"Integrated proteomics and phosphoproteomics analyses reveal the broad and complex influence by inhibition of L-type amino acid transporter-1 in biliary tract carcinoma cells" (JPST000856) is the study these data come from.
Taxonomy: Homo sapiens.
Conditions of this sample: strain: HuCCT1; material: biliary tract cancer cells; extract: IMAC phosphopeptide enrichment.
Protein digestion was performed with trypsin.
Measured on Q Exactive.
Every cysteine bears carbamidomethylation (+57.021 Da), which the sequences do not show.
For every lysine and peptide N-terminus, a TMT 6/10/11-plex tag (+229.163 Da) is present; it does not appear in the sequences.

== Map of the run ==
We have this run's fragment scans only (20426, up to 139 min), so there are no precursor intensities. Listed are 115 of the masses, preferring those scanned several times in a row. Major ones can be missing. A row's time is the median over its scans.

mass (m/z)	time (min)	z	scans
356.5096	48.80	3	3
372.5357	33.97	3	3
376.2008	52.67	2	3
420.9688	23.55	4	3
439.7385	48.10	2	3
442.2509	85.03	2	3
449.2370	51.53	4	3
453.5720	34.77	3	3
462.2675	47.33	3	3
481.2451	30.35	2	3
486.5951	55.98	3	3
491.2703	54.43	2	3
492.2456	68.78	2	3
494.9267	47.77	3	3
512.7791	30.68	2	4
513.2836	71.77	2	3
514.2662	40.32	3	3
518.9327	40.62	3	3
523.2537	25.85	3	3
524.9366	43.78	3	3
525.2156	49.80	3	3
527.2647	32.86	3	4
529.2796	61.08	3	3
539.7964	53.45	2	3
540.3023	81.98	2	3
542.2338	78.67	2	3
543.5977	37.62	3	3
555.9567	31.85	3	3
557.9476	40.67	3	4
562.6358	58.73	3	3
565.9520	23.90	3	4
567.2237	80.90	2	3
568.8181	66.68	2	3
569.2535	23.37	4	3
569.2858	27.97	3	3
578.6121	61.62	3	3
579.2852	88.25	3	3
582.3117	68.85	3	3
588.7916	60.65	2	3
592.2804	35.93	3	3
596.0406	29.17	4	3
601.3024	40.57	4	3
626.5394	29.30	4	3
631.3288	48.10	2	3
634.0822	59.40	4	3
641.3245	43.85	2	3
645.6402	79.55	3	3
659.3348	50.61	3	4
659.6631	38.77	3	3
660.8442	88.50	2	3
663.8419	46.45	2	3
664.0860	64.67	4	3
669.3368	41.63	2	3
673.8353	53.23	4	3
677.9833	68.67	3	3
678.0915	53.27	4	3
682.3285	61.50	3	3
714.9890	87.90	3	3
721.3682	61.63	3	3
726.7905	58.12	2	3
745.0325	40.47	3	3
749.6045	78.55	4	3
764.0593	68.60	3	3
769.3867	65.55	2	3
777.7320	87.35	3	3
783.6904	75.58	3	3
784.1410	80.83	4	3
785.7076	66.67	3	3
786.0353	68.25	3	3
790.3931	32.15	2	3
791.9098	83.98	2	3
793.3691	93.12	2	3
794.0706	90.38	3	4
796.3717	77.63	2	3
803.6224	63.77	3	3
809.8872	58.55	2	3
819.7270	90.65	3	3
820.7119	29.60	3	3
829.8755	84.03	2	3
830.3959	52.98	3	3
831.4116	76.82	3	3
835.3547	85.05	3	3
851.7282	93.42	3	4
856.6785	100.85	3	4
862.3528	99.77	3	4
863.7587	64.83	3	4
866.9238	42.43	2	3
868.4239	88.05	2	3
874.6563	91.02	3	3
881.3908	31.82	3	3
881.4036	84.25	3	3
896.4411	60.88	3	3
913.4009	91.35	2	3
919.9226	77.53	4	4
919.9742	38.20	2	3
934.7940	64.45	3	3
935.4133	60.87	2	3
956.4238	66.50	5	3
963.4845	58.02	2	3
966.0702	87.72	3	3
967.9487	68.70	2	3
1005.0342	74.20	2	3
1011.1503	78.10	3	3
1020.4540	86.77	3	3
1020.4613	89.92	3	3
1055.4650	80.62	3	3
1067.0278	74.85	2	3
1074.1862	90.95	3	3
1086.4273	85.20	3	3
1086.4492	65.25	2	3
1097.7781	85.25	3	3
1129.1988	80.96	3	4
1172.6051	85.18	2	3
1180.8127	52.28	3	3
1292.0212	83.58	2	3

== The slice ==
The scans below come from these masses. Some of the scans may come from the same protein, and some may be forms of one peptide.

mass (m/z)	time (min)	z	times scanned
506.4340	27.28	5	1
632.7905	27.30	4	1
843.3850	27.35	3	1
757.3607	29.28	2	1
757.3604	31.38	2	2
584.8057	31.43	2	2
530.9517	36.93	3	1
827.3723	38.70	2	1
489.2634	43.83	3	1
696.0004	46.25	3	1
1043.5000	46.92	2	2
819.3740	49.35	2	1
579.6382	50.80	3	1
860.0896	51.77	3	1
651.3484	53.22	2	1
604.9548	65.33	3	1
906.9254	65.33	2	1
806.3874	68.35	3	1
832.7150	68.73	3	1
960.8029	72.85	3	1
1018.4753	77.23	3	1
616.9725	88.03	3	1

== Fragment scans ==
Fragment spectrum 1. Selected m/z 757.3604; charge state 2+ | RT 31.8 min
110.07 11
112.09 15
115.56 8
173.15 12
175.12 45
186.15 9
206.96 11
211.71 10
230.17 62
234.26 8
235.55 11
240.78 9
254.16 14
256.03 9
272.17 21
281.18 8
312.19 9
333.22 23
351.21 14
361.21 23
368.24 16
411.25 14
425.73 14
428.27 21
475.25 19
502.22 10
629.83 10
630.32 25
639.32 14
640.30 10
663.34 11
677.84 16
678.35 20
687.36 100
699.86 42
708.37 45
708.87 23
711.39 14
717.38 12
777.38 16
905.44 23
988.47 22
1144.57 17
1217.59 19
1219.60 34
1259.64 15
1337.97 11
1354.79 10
Potential peptides:
#1 MNSTGGQT(+79.97)PRR - 99%
Source protein: Protein IWS1 homolog (IWS1, Q96ST2)
Matched peaks:
112.09 imm R-17
175.12 y1
230.17 intact tag
333.22 a1
361.21 b1
411.25 y3-17
428.27 y3
475.25 b2
663.34 b4
708.37 precursor-98^2
777.38 b6
905.44 b7
988.47 b8-98

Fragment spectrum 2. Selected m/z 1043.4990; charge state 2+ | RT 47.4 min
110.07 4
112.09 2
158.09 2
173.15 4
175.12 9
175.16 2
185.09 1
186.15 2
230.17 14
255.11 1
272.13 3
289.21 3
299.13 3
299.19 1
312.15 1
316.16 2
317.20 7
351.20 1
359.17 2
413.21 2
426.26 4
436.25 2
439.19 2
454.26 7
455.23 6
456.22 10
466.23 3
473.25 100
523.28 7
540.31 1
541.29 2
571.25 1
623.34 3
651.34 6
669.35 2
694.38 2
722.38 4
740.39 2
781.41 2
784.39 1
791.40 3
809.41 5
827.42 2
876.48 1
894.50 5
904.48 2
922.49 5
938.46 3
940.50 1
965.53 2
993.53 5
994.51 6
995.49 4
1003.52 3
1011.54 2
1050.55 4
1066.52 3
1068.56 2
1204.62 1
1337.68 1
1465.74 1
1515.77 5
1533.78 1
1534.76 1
Potential peptides:
#1 SHSQAS(+79.97)LAGPGPVDPSNR - 60%
#2 SHS(+79.97)QASLAGPGPVDPSNR - 40%
Localization is not certain.
Source protein: Cingulin (CGN, Q9P2M7)
Matched peaks for the first candidate:
110.07 imm H
112.09 imm R-17
158.09 y1-17
175.12 y1
185.09 int(PS)
230.17 intact tag
272.13 y2-17
289.21 a1
299.13 int(PSN)
312.15 int(PVD)
317.20 b1
351.20 int(PGPV)
359.17 y3-17
426.26 a2
436.25 b2-18
454.26 b2
455.23 y4-18
456.22 y4-17
466.23 int(PGPVD)
473.25 y4
523.28 b3-18
541.29 b3
571.25 y5-17
651.34 b4-18
669.35 b4
722.38 b5-18
740.39 b5
784.39 y7
809.41 b6-98
922.49 b7-98
938.46 y9
993.53 b8-98
994.51 precursor-98^2
995.49 y10
1050.55 b9-98
1066.52 y11
1204.62 b11-98
1515.77 b14-98
1534.76 y16-98

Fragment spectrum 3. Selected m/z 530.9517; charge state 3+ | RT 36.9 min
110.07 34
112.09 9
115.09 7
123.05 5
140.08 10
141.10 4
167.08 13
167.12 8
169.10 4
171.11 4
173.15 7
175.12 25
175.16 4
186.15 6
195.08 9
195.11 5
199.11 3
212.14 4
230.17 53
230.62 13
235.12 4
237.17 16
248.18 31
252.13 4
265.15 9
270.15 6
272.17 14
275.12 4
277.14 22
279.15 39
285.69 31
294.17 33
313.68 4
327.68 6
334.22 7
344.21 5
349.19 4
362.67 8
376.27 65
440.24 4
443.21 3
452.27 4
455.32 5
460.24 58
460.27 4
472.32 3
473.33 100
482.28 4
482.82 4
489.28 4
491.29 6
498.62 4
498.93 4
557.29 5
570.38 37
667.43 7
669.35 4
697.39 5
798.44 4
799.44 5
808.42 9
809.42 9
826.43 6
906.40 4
Potential peptides:
#1 NILPIT(+79.97)T(+79.97)AK as its M+2 isotope - 25%
Source protein: Terminal uridylyltransferase 7 (TUT7, Q5VYS8) (or a close relative), if the peptide is right
Matched peaks:
230.17 intact tag
344.21 b1
376.27 y1
570.38 b3
667.43 b4

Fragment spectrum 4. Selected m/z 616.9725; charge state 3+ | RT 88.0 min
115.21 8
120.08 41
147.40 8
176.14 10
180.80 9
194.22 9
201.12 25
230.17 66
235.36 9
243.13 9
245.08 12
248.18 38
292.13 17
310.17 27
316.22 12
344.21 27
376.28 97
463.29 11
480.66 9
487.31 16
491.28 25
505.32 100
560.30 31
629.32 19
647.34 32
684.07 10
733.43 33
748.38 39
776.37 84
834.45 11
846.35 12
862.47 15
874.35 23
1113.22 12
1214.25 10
Potential peptides:
#1 NFS(+79.97)SEIEDLEK - 80%
#2 NFSS(+79.97)EIEDLEK - 15%
Localization is not certain.
Source protein: Mesoderm induction early response protein 3 (MIER3, Q7Z3K6)
Matched peaks for the first candidate:
120.08 imm F
230.17 intact tag
243.13 int(EI)
245.08 int(ED)
316.22 a1
344.21 b1
376.28 y1
463.29 a2
487.31 y2-18
491.28 b2
505.32 y2
560.30 b3-98
647.34 b4-98
733.43 y4
776.37 b5-98
846.35 a5
862.47 y5
874.35 b5

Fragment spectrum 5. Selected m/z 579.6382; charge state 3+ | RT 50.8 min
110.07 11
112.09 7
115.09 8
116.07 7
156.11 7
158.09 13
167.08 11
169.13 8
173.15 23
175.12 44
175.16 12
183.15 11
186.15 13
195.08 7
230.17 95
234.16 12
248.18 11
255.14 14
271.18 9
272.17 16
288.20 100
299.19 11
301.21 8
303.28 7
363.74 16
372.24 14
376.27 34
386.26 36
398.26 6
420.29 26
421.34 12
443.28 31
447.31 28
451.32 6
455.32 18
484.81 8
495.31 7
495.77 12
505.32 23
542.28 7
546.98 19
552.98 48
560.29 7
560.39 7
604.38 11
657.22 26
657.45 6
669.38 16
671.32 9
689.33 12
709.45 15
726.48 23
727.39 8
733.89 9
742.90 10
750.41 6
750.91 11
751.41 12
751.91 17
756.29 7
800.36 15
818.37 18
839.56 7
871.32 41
Potential peptides:
#1 S(+79.97)ENEELPKPR - 99%
Source protein: Protein IWS1 homolog (IWS1, Q96ST2)
Matched peaks:
112.09 imm R-17
158.09 y1-17
175.12 y1
230.17 intact tag
255.14 y2-17
272.17 y2
363.74 y4^2
420.29 y5^2
484.81 y6^2
542.28 b3-98
546.98 precursor-98^3
671.32 b4-98
709.45 y4-17
726.48 y4
800.36 b5-98
839.56 y5

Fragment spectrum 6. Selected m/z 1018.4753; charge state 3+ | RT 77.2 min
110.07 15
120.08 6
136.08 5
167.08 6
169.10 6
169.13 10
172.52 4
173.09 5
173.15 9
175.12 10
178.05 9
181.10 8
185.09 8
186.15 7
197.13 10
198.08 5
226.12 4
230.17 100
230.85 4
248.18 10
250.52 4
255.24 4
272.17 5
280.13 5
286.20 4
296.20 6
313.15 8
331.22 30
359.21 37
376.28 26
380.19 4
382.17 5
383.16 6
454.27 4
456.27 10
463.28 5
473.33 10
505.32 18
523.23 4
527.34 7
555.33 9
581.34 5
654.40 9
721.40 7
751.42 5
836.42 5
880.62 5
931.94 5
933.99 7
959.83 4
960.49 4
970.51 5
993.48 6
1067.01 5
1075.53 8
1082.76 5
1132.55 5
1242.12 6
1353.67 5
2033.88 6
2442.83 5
Potential peptides:
#1 EPVVAT(+79.97)VALTEARDS(+79.97)DSSDTDEK - 20%
#2 EPVVAT(+79.97)VALTEARDSDSS(+79.97)DTDEK - 20%
#3 EPVVAT(+79.97)VALTEARDSDS(+79.97)SDTDEK - 15%
#4 EPVVAT(+79.97)VALT(+79.97)EARDSDSSDTDEK - 15%
Localization is not certain.
Source protein: Ubiquitin carboxyl-terminal hydrolase 20 (USP20, Q9Y2K6), if the peptide is right
Matched peaks for the first candidate:
230.17 intact tag
296.20 int(PVV)
331.22 a1
359.21 b1
376.28 y1
456.27 b2
505.32 y2
527.34 a3
555.33 b3
654.40 b4
721.40 y4
836.42 y5

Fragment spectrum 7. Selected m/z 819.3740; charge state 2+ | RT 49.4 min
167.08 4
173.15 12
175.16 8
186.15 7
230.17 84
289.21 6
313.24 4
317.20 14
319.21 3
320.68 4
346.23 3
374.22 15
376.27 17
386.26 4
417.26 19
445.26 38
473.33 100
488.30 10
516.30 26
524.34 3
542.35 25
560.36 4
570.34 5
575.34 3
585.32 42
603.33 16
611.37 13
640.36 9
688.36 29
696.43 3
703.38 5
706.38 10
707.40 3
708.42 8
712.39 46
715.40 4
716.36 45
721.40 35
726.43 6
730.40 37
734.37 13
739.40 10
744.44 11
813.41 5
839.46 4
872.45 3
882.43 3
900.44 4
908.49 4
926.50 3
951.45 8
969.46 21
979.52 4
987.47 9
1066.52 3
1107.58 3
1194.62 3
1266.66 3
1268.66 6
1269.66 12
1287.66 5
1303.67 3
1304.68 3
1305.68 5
Potential peptides:
#1 SGAASMPS(+79.97)S(+79.97)PK - 75%
#2 SGAAS(+79.97)MPSS(+79.97)PK - 20%
Localization is not certain.
Source protein: Pleckstrin homology-like domain family B member 2 (PHLDB2, Q86SQ0)
Matched peaks for the first candidate:
230.17 intact tag
289.21 a1
317.20 b1
346.23 a2
374.22 b2
376.27 y1
417.26 a3
445.26 b3
473.33 y2
488.30 a4
516.30 b4
542.35 y3-98
575.34 a5
585.32 b5-18
603.33 b5
716.36 b6-18
734.37 b6
813.41 b7-18
900.44 b8-98

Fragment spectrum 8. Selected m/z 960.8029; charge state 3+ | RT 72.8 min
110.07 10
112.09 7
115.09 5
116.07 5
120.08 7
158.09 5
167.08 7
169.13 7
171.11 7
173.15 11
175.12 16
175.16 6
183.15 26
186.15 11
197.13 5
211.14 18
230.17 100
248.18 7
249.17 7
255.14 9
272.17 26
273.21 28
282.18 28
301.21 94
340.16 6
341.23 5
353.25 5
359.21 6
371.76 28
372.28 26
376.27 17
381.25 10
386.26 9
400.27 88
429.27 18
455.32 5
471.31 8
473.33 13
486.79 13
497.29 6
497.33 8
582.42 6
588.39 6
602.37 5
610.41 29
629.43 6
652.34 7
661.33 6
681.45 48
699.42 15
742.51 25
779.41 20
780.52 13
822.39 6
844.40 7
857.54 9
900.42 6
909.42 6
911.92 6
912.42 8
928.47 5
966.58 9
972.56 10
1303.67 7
Potential peptides:
#1 AVPIAVADEGES(+79.97)ESEDDDLKPR - 98%
Source protein: Ubiquitin carboxyl-terminal hydrolase 20 (USP20, Q9Y2K6)
Matched peaks:
112.09 imm R-17
158.09 y1-17
169.13 int(VP-28)
171.11 int(AV)
175.12 y1
183.15 int(PI-28)
197.13 int(VP)
211.14 int(PI)
230.17 intact tag
255.14 y2-17
272.17 y2
273.21 a1
282.18 int(PIA)
301.21 b1
371.76 y4^2
372.28 a2
381.25 int(VPIA)
400.27 b2
429.27 y5^2
455.32 int(KP)
486.79 y6^2
497.33 b3
582.42 a4
610.41 b4
629.43 y3
652.34 y9^2
681.45 b5
742.51 y4
780.52 b6
844.40 y13-98^2
857.54 y5
966.58 b8
972.56 y6
1303.67 y9

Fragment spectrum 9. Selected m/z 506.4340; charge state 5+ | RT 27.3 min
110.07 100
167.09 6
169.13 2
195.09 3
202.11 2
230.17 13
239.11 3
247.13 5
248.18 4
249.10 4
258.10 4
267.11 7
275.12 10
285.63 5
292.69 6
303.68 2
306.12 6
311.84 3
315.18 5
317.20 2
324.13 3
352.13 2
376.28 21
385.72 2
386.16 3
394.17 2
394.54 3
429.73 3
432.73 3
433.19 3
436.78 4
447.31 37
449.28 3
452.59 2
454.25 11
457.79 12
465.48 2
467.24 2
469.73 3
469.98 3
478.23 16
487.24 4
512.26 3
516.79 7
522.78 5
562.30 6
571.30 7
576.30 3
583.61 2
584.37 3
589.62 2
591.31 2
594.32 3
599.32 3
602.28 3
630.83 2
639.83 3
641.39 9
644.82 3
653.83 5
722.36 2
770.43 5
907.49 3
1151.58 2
Potential peptides:
#1 SS(+79.97)SRPCS(+79.97)PVHHHEGHAK - 50%
#2 SSS(+79.97)RPCS(+79.97)PVHHHEGHAK - 45%
Localization is not certain.
Source protein: Ubiquitin carboxyl-terminal hydrolase 20 (USP20, Q9Y2K6)
Matched peaks for the first candidate:
110.07 imm H
167.09 int(GH-28)
195.09 int(GH)
230.17 intact tag
239.11 int(HE-28)
247.13 int(HH-28)
249.10 int(HE-18)
267.11 int(HE)
275.12 int(HH)
292.69 y3^2
306.12 int(HEG-18)
315.18 b4-98^2
317.20 b1
324.13 int(HEG)
376.28 y1
385.72 y5^2
394.54 y8^3
447.31 y2
454.25 y6^2
522.78 y7^2
584.37 y3
591.31 y8^2
641.39 y4
770.43 y5
907.49 y6

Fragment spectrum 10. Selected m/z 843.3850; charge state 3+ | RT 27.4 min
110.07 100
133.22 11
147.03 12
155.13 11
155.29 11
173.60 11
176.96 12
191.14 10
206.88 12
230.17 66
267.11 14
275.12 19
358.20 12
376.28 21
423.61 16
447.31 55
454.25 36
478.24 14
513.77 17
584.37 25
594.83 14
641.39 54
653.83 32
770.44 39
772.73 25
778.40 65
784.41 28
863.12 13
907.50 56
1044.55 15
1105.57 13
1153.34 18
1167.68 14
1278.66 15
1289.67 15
Potential peptides:
#1 SSS(+79.97)RPCS(+79.97)PVHHHEGHAK - 20%
#2 SS(+79.97)SRPCS(+79.97)PVHHHEGHAK - 15%
#3 SS(+79.97)S(+79.97)RPCSPVHHHEGHAK - 15%
#4 S(+79.97)SSRPCS(+79.97)PVHHHEGHAK - 15%
Localization is not certain.
Source protein: Ubiquitin carboxyl-terminal hydrolase 20 (USP20, Q9Y2K6), if the peptide is right
Matched peaks for the first candidate:
110.07 imm H
230.17 intact tag
267.11 int(HE)
275.12 int(HH)
376.28 y1
447.31 y2
454.25 y6^2
513.77 y7-18^2
584.37 y3
641.39 y4
770.44 y5
907.50 y6
1044.55 y7

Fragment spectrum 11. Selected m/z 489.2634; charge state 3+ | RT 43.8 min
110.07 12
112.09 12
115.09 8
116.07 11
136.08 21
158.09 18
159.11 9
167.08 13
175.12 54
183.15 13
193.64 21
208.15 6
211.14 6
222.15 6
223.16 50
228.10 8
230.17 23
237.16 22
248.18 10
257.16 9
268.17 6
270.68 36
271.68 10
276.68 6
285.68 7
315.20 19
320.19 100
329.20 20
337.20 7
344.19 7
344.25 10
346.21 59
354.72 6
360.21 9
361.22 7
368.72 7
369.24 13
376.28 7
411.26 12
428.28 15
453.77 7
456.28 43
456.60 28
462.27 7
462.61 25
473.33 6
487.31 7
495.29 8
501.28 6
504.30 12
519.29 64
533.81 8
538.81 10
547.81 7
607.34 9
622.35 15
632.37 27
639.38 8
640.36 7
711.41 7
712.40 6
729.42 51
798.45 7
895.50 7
Potential peptides:
#1 RSPS(+79.97)PLGTSVR - 99%
Source protein: Pleckstrin homology-like domain family B member 2 (PHLDB2, Q86SQ0)
Matched peaks:
112.09 imm R-17
158.09 y1-17
175.12 y1
183.15 int(PL-28)
193.64 b1^2
211.14 int(PL)
230.17 intact tag
237.16 b2^2
257.16 y2-17
268.17 int(PLG)
276.68 b3-18^2
285.68 b3^2
320.19 b4-98^2
344.19 y3-17
361.22 y3
368.72 b5-98^2
453.77 b7-98^2
456.28 b2-17
456.60 precursor-98^3
462.27 y4
501.28 y5-18
504.30 b8-98^2
519.29 y5
547.81 b9-98^2
632.37 y6
639.38 b4-98
711.41 y7-18
712.40 y7-17
729.42 y7
798.45 y8-98
895.50 y9-98

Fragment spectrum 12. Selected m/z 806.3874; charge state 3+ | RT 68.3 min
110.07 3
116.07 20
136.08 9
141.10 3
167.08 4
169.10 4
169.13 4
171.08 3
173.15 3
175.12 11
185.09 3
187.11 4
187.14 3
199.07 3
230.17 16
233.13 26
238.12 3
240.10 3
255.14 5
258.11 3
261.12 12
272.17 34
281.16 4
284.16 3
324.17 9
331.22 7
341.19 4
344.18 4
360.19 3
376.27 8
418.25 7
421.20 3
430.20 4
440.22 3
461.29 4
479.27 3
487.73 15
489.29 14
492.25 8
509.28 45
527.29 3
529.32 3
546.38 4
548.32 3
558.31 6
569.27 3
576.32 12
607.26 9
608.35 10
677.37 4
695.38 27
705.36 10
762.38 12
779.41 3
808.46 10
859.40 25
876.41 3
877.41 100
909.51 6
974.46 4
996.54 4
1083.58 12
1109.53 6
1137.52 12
Potential peptides:
#1 TSASEGNPYVSSTLSVPAS(+79.97)PR as its M+1 isotope - 99%
Source protein: Pleckstrin homology-like domain family B member 2 (PHLDB2, Q86SQ0)
Matched peaks:
136.08 imm Y
141.10 int(PA-28)
169.10 int(PA)
175.12 y1
187.11 int(VS)
230.17 intact tag
233.13 int(PY-28)
255.14 y2-17
261.12 int(PY)
272.17 y2
284.16 int(SVP)
331.22 b1
341.19 y3-98
360.19 int(PYV)
418.25 b2
461.29 a3
489.29 b3
509.28 y5-98
548.32 a4
558.31 b4-18
576.32 b4
607.26 y5
608.35 y6-98
677.37 a5
695.38 y7-98
705.36 b5
762.38 b6
808.46 y8-98
859.40 b7-17
909.51 y9-98
996.54 y10-98
1083.58 y11-98

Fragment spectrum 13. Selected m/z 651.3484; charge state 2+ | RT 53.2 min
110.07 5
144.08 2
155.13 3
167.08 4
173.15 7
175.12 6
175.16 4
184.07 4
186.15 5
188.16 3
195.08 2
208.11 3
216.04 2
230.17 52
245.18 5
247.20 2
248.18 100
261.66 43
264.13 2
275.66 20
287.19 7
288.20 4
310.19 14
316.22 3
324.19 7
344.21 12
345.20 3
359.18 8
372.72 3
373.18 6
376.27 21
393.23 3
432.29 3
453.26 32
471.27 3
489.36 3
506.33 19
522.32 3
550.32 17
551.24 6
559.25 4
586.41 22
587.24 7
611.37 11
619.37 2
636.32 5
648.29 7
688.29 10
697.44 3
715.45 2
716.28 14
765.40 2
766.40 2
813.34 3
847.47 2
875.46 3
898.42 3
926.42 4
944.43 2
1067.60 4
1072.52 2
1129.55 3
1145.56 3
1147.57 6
Potential peptides:
#1 TMSS(+79.97)PIK - 45%
#2 T(+79.97)MSSPIK - 20%
#3 TMS(+79.97)SPIK - 20%
Localization is not certain.
Source protein: Ankyrin-3 (ANK3, Q12955)
Matched peaks for the first candidate:
230.17 intact tag
376.27 y1
489.36 y2
586.41 y3
688.29 a4
716.28 b4
813.34 b5
898.42 a6
926.42 b6

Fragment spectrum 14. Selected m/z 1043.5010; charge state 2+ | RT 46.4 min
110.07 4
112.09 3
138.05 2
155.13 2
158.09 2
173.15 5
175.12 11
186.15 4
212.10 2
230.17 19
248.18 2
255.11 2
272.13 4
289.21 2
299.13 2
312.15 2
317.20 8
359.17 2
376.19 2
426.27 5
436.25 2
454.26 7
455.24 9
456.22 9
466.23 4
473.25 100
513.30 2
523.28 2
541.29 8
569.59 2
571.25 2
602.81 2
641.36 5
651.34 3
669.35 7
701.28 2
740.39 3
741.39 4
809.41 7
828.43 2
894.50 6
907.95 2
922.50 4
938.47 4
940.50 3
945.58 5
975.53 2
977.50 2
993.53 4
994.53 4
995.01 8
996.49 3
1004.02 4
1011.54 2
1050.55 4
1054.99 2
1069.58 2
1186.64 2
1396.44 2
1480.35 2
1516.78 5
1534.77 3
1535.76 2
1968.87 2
Potential peptides:
#1 SHSQAS(+79.97)LAGPGPVDPSNR - 99%
Source protein: Cingulin (CGN, Q9P2M7)
Matched peaks:
110.07 imm H
112.09 imm R-17
158.09 y1-17
175.12 y1
212.10 int(GPG)
230.17 intact tag
272.13 y2-17
289.21 a1
299.13 int(PSN)
312.15 int(PVD)
317.20 b1
359.17 y3-17
376.19 y3
426.27 a2
436.25 b2-18
454.26 b2
455.24 y4-18
456.22 y4-17
466.23 int(PGPVD)
473.25 y4
513.30 a3
523.28 b3-18
541.29 b3
571.25 y5-17
602.81 b11-98^2
641.36 a4
651.34 b4-18
669.35 b4
740.39 b5
809.41 b6-98
922.50 b7-98
938.47 y9
993.53 b8-98
994.53 b8-98 isotope
1050.55 b9-98
1534.77 y16-98

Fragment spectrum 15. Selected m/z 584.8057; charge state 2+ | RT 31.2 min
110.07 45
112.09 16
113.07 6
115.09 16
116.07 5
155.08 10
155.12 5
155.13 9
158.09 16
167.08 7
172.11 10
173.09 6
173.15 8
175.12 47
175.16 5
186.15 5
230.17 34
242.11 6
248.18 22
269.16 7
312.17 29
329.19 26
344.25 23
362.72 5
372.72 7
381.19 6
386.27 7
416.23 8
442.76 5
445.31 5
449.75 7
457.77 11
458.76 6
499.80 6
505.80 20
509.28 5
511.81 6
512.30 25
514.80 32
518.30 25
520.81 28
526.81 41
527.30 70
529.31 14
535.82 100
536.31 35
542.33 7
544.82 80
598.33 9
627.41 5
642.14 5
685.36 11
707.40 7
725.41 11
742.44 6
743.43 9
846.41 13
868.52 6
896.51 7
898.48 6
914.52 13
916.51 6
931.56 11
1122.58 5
Potential peptides:
#1 RSS(+79.97)LSPGR - 90%
#2 RS(+79.97)SLSPGR - 5%
Localization is not certain.
Source protein: Probable ATP-dependent RNA helicase DDX23 (DDX23, Q9BUQ8)
Matched peaks for the first candidate:
112.09 imm R-17
158.09 y1-17
175.12 y1
230.17 intact tag
242.11 int(SPG)
312.17 y3-17
329.19 y3
386.27 b1
416.23 y4
445.31 a2
529.31 y5
535.82 precursor-98^2
542.33 b3-98
598.33 y6-98
685.36 y7-98
742.44 b5-98
896.51 b7-98

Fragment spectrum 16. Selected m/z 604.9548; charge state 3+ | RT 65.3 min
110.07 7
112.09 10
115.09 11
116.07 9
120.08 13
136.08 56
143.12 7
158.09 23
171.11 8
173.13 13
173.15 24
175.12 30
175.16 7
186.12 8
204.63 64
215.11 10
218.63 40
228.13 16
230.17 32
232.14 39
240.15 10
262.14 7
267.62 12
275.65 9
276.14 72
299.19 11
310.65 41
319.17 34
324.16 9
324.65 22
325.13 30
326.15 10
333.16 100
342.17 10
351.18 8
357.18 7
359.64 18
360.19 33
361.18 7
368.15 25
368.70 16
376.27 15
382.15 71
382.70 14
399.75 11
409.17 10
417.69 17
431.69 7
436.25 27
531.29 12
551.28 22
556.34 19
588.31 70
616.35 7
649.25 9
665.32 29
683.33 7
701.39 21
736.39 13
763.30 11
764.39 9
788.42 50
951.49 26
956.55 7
Potential peptides:
#1 S(+79.97)HDNVYSLGGLEGR - 99%
Source protein: Pleckstrin homology-like domain family B member 2 (PHLDB2, Q86SQ0)
Matched peaks:
110.07 imm H
112.09 imm R-17
136.08 imm Y
143.12 int(LG-28)
158.09 y1-17
171.11 int(LG)
175.12 y1
215.11 y2-17
218.63 b2-98^2
228.13 int(LGG)
230.17 intact tag
232.14 y2
267.62 b2^2
276.14 b3-98^2
325.13 b3^2
333.16 b4-98^2
357.18 int(GGLE)
361.18 y3
382.15 b4^2
382.70 b5-98^2
431.69 b5^2
436.25 b2-98
531.29 y5
551.28 b3-98
588.31 y6
649.25 b3
665.32 b4-98
701.39 y7
763.30 b4
764.39 b5-98
788.42 y8
951.49 y9

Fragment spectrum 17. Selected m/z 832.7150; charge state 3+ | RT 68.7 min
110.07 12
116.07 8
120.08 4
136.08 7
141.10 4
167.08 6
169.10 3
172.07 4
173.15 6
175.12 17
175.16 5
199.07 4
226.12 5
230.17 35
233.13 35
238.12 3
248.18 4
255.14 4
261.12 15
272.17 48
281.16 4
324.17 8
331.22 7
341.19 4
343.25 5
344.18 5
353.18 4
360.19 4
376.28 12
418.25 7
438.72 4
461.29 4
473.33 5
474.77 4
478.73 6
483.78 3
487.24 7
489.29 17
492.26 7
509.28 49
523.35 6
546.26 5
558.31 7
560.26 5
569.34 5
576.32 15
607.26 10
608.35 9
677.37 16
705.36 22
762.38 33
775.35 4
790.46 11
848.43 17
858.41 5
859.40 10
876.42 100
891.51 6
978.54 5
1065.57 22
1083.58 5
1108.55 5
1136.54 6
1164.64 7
Potential peptides:
#1 TSASEGNPYVSSTLS(+79.97)VPAS(+79.97)PR - 60%
#2 TSASEGNPYVS(+79.97)STLSVPAS(+79.97)PR - 10%
#3 TSASEGNPY(+79.97)VSSTLSVPAS(+79.97)PR - 10%
#4 TSASEGNPYVSS(+79.97)TLSVPAS(+79.97)PR - 5%
Localization is not certain.
Source protein: Pleckstrin homology-like domain family B member 2 (PHLDB2, Q86SQ0)
Matched peaks for the first candidate:
136.08 imm Y
141.10 int(PA-28)
169.10 int(PA)
172.07 int(GN)
175.12 y1
230.17 intact tag
233.13 int(PY-28)
255.14 y2-17
261.12 int(PY)
272.17 y2
331.22 b1
341.19 y3-98
360.19 int(PYV)
418.25 b2
461.29 a3
489.29 b3
509.28 y5-98
558.31 b4-18
576.32 b4
607.26 y5
608.35 y6-98
677.37 a5
705.36 b5
762.38 b6
775.35 y7-98
848.43 a7
858.41 b7-18
859.40 b7-17
876.42 b7
1108.55 a9
1136.54 b9

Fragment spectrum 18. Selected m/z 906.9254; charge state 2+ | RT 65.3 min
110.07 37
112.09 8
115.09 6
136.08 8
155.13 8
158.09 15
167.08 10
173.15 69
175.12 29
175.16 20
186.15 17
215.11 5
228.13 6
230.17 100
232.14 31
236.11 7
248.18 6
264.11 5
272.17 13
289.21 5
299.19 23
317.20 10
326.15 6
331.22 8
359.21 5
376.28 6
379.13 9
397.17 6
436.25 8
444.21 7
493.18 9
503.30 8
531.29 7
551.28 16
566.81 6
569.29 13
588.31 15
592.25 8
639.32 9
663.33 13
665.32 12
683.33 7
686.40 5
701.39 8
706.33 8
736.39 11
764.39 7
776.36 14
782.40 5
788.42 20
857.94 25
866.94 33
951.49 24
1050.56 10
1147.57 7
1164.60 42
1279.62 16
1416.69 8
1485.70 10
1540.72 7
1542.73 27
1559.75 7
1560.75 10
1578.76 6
Same neutral mass as scan 16, at another charge and at about the same time. Shared peaks include scan 16's y1, y2, y5, y6, y7, y8 and y9.
Potential peptides:
#1 S(+79.97)HDNVYSLGGLEGR - 99%
Source protein: Pleckstrin homology-like domain family B member 2 (PHLDB2, Q86SQ0)
Matched peaks:
110.07 imm H
112.09 imm R-17
136.08 imm Y
158.09 y1-17
175.12 y1
215.11 y2-17
228.13 int(LGG)
230.17 intact tag
232.14 y2
397.17 b1
436.25 b2-98
531.29 y5
551.28 b3-98
588.31 y6
665.32 b4-98
701.39 y7
764.39 b5-98
788.42 y8
857.94 precursor-98^2
951.49 y9
1050.56 y10
1147.57 y11-17
1164.60 y11
1279.62 y12
1416.69 y13

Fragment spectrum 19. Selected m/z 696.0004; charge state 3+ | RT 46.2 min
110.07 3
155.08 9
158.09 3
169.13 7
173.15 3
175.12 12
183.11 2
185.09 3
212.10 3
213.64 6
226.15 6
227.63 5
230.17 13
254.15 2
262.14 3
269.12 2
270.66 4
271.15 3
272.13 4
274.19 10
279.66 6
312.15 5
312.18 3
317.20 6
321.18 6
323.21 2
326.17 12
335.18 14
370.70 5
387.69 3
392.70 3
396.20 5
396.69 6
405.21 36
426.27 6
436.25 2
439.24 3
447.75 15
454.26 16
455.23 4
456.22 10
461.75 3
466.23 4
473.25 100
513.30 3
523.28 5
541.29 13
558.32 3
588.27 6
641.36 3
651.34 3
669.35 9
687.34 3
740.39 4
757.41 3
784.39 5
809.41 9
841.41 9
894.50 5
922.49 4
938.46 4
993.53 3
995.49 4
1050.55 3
The same neutral mass as scan 14, at another charge and at about the same time. Recurring here: that scan's b1, b2, b3, b4, b5, y1, y4 and y9.
Potential peptides:
#1 SHSQAS(+79.97)LAGPGPVDPSNR - 99%
Source protein: Cingulin (CGN, Q9P2M7)
Matched peaks:
110.07 imm H
155.08 int(GP)
158.09 y1-17
175.12 y1
185.09 int(PS)
212.10 int(GPG)
227.63 b2^2
230.17 intact tag
254.15 int(GPV)
262.14 b3-18^2
271.15 b3^2
272.13 y2-17
312.15 int(PVD)
317.20 b1
326.17 b4-18^2
335.18 b4^2
370.70 b5^2
392.70 y7^2
405.21 b6-98^2
426.27 a2
436.25 b2-18
454.26 b2
455.23 y4-18
456.22 y4-17
461.75 b7-98^2
466.23 int(PGPVD)
473.25 y4
513.30 a3
523.28 b3-18
541.29 b3
588.27 y5
641.36 a4
651.34 b4-18
669.35 b4
687.34 y6
740.39 b5
784.39 y7
809.41 b6-98
841.41 y8
922.49 b7-98
938.46 y9
993.53 b8-98
995.49 y10
1050.55 b9-98

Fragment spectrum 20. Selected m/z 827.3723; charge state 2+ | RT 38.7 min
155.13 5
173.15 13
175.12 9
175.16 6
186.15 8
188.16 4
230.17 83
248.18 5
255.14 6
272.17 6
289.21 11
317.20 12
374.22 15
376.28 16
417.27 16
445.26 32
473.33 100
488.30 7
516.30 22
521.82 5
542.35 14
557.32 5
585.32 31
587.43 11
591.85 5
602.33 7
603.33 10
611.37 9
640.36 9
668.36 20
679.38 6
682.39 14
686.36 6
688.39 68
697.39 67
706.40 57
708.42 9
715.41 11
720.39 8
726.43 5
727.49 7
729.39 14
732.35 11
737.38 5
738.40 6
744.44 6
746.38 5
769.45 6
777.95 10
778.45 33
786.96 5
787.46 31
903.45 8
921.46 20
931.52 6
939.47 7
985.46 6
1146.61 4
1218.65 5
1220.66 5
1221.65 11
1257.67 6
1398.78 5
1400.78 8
Potential peptides:
#1 SGAAS(+79.97)M(+15.99)PSS(+79.97)PK - 60%
#2 SGAASM(+15.99)PS(+79.97)S(+79.97)PK - 35%
Localization is not certain.
Source protein: Pleckstrin homology-like domain family B member 2 (PHLDB2, Q86SQ0)
Matched peaks for the first candidate:
230.17 intact tag
289.21 a1
317.20 b1
374.22 b2
376.28 y1
417.27 a3
445.26 b3
473.33 y2
488.30 a4
516.30 b4
542.35 y3-98
585.32 b5-98
726.43 y5-98
732.35 b6-98

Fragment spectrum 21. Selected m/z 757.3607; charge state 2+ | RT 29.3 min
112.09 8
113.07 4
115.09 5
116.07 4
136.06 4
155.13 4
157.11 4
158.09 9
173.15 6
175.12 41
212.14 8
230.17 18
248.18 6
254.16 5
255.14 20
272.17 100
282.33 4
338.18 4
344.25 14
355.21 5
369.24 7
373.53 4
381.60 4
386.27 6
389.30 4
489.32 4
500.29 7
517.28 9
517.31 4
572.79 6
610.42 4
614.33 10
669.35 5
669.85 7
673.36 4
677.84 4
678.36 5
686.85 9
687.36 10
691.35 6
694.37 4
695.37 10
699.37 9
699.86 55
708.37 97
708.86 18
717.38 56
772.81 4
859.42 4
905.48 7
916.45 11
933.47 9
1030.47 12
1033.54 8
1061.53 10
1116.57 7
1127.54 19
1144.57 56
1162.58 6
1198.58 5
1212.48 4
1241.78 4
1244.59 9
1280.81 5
Potential peptides:
#1 RMNSTGGQT(+79.97)PR - 99%
Source protein: Protein IWS1 homolog (IWS1, Q96ST2)
Matched peaks:
112.09 imm R-17
157.11 y1-18
158.09 y1-17
175.12 y1
230.17 intact tag
254.16 y2-18
255.14 y2-17
272.17 y2
355.21 y3-98
386.27 b1
489.32 a2
500.29 b2-17
517.31 b2
572.79 b9-98^2
614.33 b3-17
708.37 precursor-98^2
859.42 b6-17
905.48 a7
916.45 b7-17
933.47 b7
1030.47 y10-98
1033.54 a8
1061.53 b8
1144.57 b9-98

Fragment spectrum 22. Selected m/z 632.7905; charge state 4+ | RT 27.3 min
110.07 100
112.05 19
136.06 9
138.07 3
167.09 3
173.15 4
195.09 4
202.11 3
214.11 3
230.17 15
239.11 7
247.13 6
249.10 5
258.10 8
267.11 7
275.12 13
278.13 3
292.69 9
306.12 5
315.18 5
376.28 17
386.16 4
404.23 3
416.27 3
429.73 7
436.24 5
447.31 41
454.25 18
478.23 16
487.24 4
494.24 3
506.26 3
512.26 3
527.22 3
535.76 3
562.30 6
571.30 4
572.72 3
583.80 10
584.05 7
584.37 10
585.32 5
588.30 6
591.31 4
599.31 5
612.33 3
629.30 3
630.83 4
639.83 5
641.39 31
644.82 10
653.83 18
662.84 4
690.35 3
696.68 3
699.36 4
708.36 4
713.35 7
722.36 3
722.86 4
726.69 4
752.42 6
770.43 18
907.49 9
Potential peptides:
#1 SSS(+79.97)RPCS(+79.97)PVHHHEGHAK - 75%
#2 S(+79.97)SSRPCS(+79.97)PVHHHEGHAK - 10%
#3 SS(+79.97)SRPCS(+79.97)PVHHHEGHAK - 10%
Localization is not certain.
Source protein: Ubiquitin carboxyl-terminal hydrolase 20 (USP20, Q9Y2K6)
Matched peaks for the first candidate:
110.07 imm H
167.09 int(GH-28)
195.09 int(GH)
230.17 intact tag
239.11 int(HE-28)
247.13 int(HH-28)
249.10 int(HE-18)
267.11 int(HE)
275.12 int(HH)
292.69 y3^2
315.18 b4-98^2
376.28 y1
404.23 b2
447.31 y2
454.25 y6^2
527.22 b7-98^2
584.37 y3
591.31 y8^2
641.39 y4
752.42 y5-18
770.43 y5
907.49 y6

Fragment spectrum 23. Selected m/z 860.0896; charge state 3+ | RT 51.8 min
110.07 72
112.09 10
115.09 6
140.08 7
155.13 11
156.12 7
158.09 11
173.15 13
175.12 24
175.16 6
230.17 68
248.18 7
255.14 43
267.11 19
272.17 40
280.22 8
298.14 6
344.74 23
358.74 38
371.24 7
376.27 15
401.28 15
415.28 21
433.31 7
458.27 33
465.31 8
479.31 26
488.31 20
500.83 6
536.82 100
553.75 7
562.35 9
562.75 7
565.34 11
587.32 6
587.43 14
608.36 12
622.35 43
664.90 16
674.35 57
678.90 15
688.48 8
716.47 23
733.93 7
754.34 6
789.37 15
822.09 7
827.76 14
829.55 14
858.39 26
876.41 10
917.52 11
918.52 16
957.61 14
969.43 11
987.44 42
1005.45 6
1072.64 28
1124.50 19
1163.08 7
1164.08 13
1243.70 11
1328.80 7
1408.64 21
Potential peptides:
#1 KEIQN(+0.98)GNLHES(+79.97)DSESVPR - 90%
Source protein: Kinectin (KTN1, Q86UP2)
Matched peaks:
110.07 imm H
112.09 imm R-17
158.09 y1-17
175.12 y1
230.17 intact tag
255.14 y2-17
267.11 int(HE)
272.17 y2
358.74 b2^2
371.24 y3
415.28 b3^2
458.27 y4
479.31 b4^2
536.82 b5^2
562.75 y10-98^2
565.34 b6^2
587.32 y5
587.43 b1
622.35 b7^2
674.35 y6
678.90 b8^2
688.48 a2
716.47 b2
789.37 y7
829.55 b3
858.39 y8-98
957.61 b4
987.44 y9-98
1072.64 b5
1124.50 y10-98
1243.70 b7
1408.64 y13-98

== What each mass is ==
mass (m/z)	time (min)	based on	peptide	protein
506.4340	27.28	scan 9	SS(+79.97)SRPCS(+79.97)PVHHHEGHAK (site uncertain)	USP20
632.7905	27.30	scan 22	SSS(+79.97)RPCS(+79.97)PVHHHEGHAK (site uncertain)	USP20
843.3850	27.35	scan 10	SSS(+79.97)RPCS(+79.97)PVHHHEGHAK (only a guess)	USP20, if the peptide is right
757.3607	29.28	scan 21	RMNSTGGQT(+79.97)PR	IWS1
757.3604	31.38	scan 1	MNSTGGQT(+79.97)PRR	IWS1
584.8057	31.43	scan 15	RSS(+79.97)LSPGR (site uncertain)	DDX23
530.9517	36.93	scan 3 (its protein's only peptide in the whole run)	NILPIT(+79.97)T(+79.97)AK as its M+2 isotope (only a guess)	TUT7 (or a close relative), if the peptide is right (rests on one peptide)
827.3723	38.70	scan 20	SGAAS(+79.97)M(+15.99)PSS(+79.97)PK (site uncertain)	PHLDB2
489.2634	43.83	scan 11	RSPS(+79.97)PLGTSVR	PHLDB2
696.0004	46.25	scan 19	SHSQAS(+79.97)LAGPGPVDPSNR	CGN
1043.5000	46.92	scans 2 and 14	SHSQAS(+79.97)LAGPGPVDPSNR	CGN
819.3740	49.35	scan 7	SGAASMPS(+79.97)S(+79.97)PK (site uncertain)	PHLDB2
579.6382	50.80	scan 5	S(+79.97)ENEELPKPR	IWS1
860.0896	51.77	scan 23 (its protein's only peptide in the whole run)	KEIQN(+0.98)GNLHES(+79.97)DSESVPR	KTN1 (rests on one peptide)
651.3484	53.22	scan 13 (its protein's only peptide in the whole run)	TMSS(+79.97)PIK (site uncertain)	ANK3 (rests on one peptide)
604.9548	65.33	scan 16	S(+79.97)HDNVYSLGGLEGR	PHLDB2
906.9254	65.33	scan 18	S(+79.97)HDNVYSLGGLEGR	PHLDB2
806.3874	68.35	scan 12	TSASEGNPYVSSTLSVPAS(+79.97)PR as its M+1 isotope	PHLDB2
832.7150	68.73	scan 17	TSASEGNPYVSSTLS(+79.97)VPAS(+79.97)PR (site uncertain)	PHLDB2
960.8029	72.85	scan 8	AVPIAVADEGES(+79.97)ESEDDDLKPR	USP20
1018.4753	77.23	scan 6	EPVVAT(+79.97)VALTEARDS(+79.97)DSSDTDEK (only a guess)	USP20, if the peptide is right
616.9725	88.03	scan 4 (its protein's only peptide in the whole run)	NFS(+79.97)SEIEDLEK (site uncertain)	MIER3 (rests on one peptide)

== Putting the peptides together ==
- Scans 1, 5 and 21: 3 peptides of Protein IWS1 homolog (IWS1, Q96ST2). These scans cover residues 237-246 and 717-728 of its 819 residues.
- Scans 7, 11, 12, 16, 17, 18 and 20: 4 peptides of Pleckstrin homology-like domain family B member 2 (PHLDB2, Q86SQ0). These scans cover residues 70-80, 157-170, 196-206 and 316-336 of its 1253 residues.
- Scans 8, 9 and 22: 2 peptides of Ubiquitin carboxyl-terminal hydrolase 20 (USP20, Q9Y2K6). These scans cover residues 121-142 and 388-404 of its 914 residues. Scans 6 and 10 may belong here too.